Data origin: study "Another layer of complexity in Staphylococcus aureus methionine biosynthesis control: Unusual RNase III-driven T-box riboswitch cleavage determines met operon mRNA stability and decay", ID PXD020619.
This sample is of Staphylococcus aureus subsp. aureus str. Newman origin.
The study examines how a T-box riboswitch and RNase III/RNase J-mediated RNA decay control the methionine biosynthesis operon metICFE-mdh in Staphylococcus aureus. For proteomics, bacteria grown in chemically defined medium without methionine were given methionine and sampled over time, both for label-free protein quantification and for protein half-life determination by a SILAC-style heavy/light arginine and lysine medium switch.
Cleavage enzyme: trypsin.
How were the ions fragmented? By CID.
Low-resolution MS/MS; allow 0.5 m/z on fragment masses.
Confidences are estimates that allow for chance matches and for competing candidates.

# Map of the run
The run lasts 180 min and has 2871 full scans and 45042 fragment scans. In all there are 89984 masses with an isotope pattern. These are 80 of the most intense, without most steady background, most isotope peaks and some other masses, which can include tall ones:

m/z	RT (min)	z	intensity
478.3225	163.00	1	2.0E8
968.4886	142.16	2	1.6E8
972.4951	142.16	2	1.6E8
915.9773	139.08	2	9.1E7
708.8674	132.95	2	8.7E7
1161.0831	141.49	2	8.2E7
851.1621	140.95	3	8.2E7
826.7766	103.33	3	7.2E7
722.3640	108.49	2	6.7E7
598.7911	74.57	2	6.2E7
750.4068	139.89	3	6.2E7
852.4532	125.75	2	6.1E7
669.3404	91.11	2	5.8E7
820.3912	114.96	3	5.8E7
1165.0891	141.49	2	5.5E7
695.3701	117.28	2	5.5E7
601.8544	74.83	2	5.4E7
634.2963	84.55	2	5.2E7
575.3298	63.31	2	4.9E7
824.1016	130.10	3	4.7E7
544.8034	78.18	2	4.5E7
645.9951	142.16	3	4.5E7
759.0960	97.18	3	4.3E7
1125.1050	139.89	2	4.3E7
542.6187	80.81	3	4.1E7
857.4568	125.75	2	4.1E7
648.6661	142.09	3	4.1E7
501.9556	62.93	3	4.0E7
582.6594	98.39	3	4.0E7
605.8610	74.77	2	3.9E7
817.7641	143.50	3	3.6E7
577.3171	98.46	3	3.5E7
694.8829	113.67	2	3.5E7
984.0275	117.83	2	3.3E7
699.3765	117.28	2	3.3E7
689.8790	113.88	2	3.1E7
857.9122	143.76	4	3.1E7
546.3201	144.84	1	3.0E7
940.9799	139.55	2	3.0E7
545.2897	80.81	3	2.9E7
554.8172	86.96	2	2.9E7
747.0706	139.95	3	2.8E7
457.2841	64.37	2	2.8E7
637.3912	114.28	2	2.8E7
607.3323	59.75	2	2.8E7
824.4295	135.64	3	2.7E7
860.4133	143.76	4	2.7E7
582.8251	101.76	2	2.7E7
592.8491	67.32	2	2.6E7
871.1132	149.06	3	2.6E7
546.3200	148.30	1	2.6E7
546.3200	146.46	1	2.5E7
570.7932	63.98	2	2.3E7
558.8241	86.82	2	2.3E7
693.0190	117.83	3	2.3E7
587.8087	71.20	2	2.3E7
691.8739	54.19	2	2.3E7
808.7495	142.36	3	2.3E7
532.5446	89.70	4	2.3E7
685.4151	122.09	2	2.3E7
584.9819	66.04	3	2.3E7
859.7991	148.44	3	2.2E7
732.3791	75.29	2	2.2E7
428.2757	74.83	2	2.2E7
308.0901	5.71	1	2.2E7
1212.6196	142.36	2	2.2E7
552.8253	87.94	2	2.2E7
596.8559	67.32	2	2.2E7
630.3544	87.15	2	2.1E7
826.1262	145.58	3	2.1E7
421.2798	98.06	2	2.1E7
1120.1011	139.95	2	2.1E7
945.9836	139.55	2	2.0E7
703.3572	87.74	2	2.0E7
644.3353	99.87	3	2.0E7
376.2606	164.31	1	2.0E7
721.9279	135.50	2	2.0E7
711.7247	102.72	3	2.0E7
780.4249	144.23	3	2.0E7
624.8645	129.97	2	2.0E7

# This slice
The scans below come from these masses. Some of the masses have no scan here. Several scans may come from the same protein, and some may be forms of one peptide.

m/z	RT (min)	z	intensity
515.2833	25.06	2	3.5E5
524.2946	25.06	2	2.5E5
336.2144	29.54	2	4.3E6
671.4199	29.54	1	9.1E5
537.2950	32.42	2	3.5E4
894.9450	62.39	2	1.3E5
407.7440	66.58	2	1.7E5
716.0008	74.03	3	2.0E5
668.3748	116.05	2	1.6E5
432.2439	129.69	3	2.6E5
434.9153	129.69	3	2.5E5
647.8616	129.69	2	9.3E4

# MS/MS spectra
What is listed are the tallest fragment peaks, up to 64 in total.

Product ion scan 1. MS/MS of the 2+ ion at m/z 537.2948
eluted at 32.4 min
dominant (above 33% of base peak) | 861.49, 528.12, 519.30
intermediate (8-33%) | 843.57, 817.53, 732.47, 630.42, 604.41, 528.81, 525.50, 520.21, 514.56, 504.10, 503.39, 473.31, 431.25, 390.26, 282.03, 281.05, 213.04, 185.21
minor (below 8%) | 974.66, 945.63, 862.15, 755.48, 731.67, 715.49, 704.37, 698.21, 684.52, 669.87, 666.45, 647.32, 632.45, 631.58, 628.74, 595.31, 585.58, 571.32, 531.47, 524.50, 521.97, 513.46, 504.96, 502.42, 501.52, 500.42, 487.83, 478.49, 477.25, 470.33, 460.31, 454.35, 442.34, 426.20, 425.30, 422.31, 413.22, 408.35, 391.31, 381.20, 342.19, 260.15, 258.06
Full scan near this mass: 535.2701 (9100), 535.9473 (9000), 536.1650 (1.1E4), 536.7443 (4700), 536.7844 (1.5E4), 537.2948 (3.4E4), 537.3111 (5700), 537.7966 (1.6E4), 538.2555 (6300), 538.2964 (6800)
Ranked matches: {"VIEQTINEK": "99%"}
Labelled peaks: 390.26 y(3), 503.39 y(4), 604.41 y(5), 732.47 y(6), 861.49 y(7), 431.25 y(7)^2, 974.66 y(8), 487.83 y(8)^2, 342.19 b(3), 470.33 b(4), 571.32 b(5), 684.52 b(6), 715.49 y(6)-17, 843.57 y(7)-18, 666.45 b(6)-18, 185.21 a(2), 442.34 a(4), 528.12 prec-18^2, 391.31 y(3) iso1

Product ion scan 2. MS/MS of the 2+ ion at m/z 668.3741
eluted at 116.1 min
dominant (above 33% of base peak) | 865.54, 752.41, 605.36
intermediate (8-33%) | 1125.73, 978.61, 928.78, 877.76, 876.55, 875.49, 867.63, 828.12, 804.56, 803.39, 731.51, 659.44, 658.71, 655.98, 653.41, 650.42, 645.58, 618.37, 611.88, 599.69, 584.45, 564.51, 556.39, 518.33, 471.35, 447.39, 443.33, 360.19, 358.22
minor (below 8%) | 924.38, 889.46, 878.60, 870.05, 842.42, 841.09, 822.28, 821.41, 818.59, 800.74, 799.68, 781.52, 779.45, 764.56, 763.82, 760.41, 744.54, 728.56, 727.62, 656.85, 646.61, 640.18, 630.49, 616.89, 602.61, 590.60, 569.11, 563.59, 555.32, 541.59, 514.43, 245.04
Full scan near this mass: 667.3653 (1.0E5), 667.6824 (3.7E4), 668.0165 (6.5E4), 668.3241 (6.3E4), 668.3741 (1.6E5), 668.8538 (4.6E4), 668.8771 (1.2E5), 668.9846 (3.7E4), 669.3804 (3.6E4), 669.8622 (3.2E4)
Ranked matches: {"LPFILFSASGGAR": "99%"}
Labelled peaks: 360.19 y(4), 447.39 y(5), 518.33 y(6), 605.36 y(7), 752.41 y(8), 865.54 y(9), 978.61 y(10), 1125.73 y(11), 611.88 y(12)^2, 358.22 b(3), 471.35 b(4), 584.45 b(5), 731.51 b(6), 818.59 b(7), 889.46 b(8), 443.33 a(4), 556.39 a(5), 659.44 prec-18^2

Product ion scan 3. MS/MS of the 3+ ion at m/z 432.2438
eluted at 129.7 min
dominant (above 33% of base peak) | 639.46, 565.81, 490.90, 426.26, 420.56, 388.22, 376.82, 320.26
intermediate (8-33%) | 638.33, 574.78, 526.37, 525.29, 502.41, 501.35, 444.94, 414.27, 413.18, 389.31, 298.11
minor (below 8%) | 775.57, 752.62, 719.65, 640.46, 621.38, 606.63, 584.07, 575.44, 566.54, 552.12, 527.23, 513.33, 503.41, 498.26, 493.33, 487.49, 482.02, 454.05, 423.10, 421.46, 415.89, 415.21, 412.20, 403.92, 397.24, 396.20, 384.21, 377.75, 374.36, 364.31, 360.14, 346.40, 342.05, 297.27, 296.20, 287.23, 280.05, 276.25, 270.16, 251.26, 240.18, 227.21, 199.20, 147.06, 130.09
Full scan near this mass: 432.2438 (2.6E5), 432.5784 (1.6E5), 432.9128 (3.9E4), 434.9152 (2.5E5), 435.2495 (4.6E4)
Ranked matches: {"QWDLLHLLEK": "99%"}
Labelled peaks: 147.06 y(1), 502.41 y(4), 639.46 y(5), 320.26 y(5)^2, 752.62 y(6), 376.82 y(6)^2, 490.90 y(8)^2, 584.07 y(9)^2, 397.24 b(6)^2, 574.78 b(9)^2, 297.27 b(2)-18, 298.11 b(2)-17, 412.20 b(3)-18, 413.18 b(3)-17, 525.29 b(4)-18, 638.33 b(5)-18, 388.22 b(6)-18^2, 444.94 b(7)-18^2, 501.35 b(8)-18^2, 565.81 b(9)-18^2, 426.26 prec-18^3, 503.41 y(4) iso1, 640.46 y(5) iso1

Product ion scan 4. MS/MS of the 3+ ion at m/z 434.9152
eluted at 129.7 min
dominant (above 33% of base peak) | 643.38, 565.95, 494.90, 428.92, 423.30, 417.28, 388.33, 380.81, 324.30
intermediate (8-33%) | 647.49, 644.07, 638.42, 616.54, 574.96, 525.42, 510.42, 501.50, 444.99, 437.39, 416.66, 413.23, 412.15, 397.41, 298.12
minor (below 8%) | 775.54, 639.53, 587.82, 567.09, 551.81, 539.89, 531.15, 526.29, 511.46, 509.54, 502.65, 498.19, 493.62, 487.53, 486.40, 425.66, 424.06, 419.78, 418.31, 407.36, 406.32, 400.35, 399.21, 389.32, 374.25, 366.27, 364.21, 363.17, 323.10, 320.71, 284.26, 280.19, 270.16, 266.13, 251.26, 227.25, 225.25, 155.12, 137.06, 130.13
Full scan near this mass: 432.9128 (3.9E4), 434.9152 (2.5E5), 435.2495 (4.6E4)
Against scan 3, this peptide measures about 8.01 Da heavier. The peaks in common include scan 3's b(9)^2. Shifted by that mass, divided by the ion's charge: that scan's y(1) to 155.12, y(4) to 510.42, y(5) to 647.49, y(5)^2 to 324.30, y(6)^2 to 380.81.
Ranked matches: {"QWDLLHLLEK[+8.0142]": "99%"}
Labelled peaks: 155.12 y(1), 284.26 y(2), 510.42 y(4), 647.49 y(5), 324.30 y(5)^2, 380.81 y(6)^2, 437.39 y(7)^2, 494.90 y(8)^2, 574.96 b(9)^2, 298.12 b(2)-17, 412.15 b(3)-18, 525.42 b(4)-18, 638.42 b(5)-18, 388.33 b(6)-18^2, 444.99 b(7)-18^2, 501.50 b(8)-18^2, 565.95 b(9)-18^2, 397.41 y(3) or b(6)^2, 511.46 y(4) iso1, 639.53 b(5)-18 iso1

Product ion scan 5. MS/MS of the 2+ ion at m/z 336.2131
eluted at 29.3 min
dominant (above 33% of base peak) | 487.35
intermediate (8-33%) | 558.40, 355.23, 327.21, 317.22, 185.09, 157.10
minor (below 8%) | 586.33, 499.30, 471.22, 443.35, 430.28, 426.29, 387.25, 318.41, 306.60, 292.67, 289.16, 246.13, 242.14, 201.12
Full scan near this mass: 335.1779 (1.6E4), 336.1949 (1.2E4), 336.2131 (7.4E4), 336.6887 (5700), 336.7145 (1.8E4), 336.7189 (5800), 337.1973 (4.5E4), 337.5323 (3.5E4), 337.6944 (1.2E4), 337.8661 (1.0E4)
Ranked matches: {"IAGIAAR": "99%"}
Labelled peaks: 246.13 y(2), 317.22 y(3), 430.28 y(4), 487.35 y(5), 558.40 y(6), 185.09 b(2), 242.14 b(3), 355.23 b(4), 426.29 b(5), 157.10 a(2) or y(1)-18, 327.21 prec-18^2

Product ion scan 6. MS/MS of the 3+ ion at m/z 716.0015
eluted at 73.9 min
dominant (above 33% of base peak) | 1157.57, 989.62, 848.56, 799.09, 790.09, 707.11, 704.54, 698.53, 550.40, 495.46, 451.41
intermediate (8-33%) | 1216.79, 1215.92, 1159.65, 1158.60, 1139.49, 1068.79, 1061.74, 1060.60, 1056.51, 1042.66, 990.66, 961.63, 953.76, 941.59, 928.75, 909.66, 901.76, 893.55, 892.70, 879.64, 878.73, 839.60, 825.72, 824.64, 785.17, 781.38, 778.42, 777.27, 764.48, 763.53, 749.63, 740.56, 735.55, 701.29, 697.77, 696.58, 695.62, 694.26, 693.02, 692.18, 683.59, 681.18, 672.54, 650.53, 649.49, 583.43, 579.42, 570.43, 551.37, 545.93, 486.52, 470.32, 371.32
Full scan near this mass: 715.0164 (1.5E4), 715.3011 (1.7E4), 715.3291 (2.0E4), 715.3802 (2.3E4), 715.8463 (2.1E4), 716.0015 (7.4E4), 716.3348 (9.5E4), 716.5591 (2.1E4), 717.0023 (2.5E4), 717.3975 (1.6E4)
Ranked matches: {"YYQHEGYDTPENVVYIR": "99%"}
Labelled peaks: 451.41 y(3), 550.40 y(4), 649.49 y(5), 763.53 y(6), 892.70 y(7), 989.62 y(8), 495.46 y(8)^2, 545.93 y(9)^2, 941.59 b(7), 1056.51 b(8), 1157.57 b(9), 579.42 b(9)^2, 749.63 b(12)^2, 799.09 b(13)^2, 848.56 b(14)^2, 1139.49 b(9)-18, 570.43 b(9)-18^2, 740.56 b(12)-18^2, 790.09 b(13)-18^2, 839.60 b(14)-18^2, 551.37 y(4) iso1, 650.53 y(5) iso1, 764.48 y(6) iso1, 893.55 y(7) iso1, 990.66 y(8) iso1, 1158.60 b(9) iso1

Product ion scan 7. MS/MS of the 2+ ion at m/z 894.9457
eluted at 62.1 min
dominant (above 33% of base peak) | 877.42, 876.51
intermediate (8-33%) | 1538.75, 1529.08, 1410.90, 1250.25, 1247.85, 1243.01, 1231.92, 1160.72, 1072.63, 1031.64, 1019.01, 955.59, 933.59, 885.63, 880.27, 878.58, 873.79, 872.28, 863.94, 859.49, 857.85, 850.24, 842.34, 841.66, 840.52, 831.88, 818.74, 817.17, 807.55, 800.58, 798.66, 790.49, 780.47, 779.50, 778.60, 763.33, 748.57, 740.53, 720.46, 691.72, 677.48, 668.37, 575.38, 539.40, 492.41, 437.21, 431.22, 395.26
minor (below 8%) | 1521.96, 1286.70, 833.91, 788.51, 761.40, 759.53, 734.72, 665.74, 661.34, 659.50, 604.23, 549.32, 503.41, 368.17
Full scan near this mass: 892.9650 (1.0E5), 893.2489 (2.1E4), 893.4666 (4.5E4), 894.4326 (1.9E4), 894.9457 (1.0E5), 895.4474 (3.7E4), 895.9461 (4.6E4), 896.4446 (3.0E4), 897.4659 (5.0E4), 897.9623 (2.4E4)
Ranked matches: {"HLQYSETANELELNK": "99%"}
Labelled peaks: 503.41 y(4), 1031.64 y(9), 1160.72 y(10), 1247.85 y(11), 1410.90 y(12), 1538.75 y(13), 1286.70 b(11), 1529.08 b(13), 1521.96 y(13)-17, 740.53 b(6)-18, 841.66 b(7)-18 or y(7)-18, 859.49 b(7) or y(7)

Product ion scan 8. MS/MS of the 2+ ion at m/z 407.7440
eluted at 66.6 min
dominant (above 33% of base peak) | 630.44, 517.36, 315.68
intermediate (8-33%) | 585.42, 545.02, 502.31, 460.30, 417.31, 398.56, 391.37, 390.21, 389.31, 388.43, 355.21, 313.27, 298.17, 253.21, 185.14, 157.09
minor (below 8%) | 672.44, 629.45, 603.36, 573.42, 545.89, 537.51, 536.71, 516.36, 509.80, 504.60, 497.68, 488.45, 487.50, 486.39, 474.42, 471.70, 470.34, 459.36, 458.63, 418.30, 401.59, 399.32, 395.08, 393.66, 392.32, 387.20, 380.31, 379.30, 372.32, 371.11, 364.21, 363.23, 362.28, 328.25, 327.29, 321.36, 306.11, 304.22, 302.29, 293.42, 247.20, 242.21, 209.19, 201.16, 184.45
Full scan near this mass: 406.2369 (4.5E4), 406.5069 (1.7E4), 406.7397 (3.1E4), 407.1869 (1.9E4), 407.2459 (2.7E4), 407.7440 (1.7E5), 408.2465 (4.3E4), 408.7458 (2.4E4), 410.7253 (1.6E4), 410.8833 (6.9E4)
Ranked matches: {"ALIGFAGR[+10.0083]": "99%"}
Labelled peaks: 242.21 y(2), 313.27 y(3), 460.30 y(4), 517.36 y(5), 630.44 y(6), 315.68 y(6)^2, 298.17 b(3), 355.21 b(4), 502.31 b(5), 573.42 b(6), 157.09 a(2), 327.29 a(4), 185.14 y(1) or b(2)

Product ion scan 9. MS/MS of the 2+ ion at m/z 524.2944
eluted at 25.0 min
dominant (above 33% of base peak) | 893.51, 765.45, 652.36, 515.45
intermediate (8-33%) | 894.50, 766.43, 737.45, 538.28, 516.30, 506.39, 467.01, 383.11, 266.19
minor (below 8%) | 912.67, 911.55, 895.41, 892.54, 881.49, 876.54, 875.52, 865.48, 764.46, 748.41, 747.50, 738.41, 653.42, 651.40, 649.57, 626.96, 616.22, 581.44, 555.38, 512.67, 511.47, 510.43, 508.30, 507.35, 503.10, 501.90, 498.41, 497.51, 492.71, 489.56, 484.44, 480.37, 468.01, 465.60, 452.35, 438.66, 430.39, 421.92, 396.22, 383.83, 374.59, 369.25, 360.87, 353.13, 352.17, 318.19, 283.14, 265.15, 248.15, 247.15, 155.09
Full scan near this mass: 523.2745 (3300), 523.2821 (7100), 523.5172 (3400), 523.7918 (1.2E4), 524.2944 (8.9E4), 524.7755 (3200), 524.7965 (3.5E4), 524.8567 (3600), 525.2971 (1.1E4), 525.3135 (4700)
Ranked matches: {"R[+10.0083]WNANLQK[+8.0142]": "99%"}
Labelled peaks: 155.09 y(1), 283.14 y(2), 396.22 y(3), 581.44 y(5), 881.49 y(7), 538.28 b(4), 652.36 b(5), 765.45 b(6), 383.11 b(6)^2, 893.51 b(7), 265.15 y(2)-18, 266.19 y(2)-17, 747.50 b(6)-18, 875.52 b(7)-18, 737.45 a(6), 865.48 a(7), 515.45 prec-18^2, 653.42 b(5) iso1, 766.43 b(6) iso1, 894.50 b(7) iso1

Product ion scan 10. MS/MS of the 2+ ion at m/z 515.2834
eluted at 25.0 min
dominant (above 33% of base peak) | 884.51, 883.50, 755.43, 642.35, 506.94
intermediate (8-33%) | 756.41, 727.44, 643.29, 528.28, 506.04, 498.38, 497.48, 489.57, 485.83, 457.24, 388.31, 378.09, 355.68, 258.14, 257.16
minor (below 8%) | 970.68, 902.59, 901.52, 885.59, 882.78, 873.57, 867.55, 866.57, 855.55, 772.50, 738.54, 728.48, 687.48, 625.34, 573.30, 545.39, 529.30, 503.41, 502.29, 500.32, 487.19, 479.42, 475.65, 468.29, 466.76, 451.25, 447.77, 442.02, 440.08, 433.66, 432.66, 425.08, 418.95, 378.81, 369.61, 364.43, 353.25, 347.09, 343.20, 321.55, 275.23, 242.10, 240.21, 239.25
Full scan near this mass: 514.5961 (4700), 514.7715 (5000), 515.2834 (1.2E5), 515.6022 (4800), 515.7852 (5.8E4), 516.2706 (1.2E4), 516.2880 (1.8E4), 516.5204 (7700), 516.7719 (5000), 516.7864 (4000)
Ranked matches: {"RWNANLQK": "99%"}
Labelled peaks: 275.23 y(2), 388.31 y(3), 502.29 y(4), 573.30 y(5), 687.48 y(6), 873.57 y(7), 343.20 b(2), 457.24 b(3), 528.28 b(4), 642.35 b(5), 755.43 b(6), 883.50 b(7), 257.16 y(2)-18, 258.14 y(2)-17, 625.34 b(5)-17, 500.32 a(4), 727.44 a(6), 506.04 prec-18^2, 529.30 b(4) iso1, 643.29 b(5) iso1, 756.41 b(6) iso1, 884.51 b(7) iso1

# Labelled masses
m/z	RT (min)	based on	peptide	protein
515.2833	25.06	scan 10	RWNANLQK	rpmB
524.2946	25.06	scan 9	R[+10.0083]WNANLQK[+8.0142]	rpmB
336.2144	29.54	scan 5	IAGIAAR	asp23
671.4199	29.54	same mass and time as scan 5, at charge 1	IAGIAAR	asp23
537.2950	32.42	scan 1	VIEQTINEK	accD
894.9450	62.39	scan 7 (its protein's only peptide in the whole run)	HLQYSETANELELNK	CAAX prenyl protease 2/Lysostaphin resistance protein A-like domain-containing protein (A0A0H3KA33) (rests on one peptide)
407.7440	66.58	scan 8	ALIGFAGR[+10.0083]	accD
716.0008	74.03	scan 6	YYQHEGYDTPENVVYIR	Acetyltransferase, GNAT family protein (A0A0H3K9N4)
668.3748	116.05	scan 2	LPFILFSASGGAR	accD
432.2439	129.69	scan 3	QWDLLHLLEK	pepT
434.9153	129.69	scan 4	QWDLLHLLEK[+8.0142]	pepT
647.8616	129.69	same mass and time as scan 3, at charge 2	QWDLLHLLEK	pepT

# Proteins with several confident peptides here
- Scans 1, 2 and 8: 3 peptides of Acetyl-coenzyme A carboxylase carboxyl transferase subunit beta (accD, A6QHN5). These scans cover residues 157-169, 226-233 and 235-243 of its 285 residues.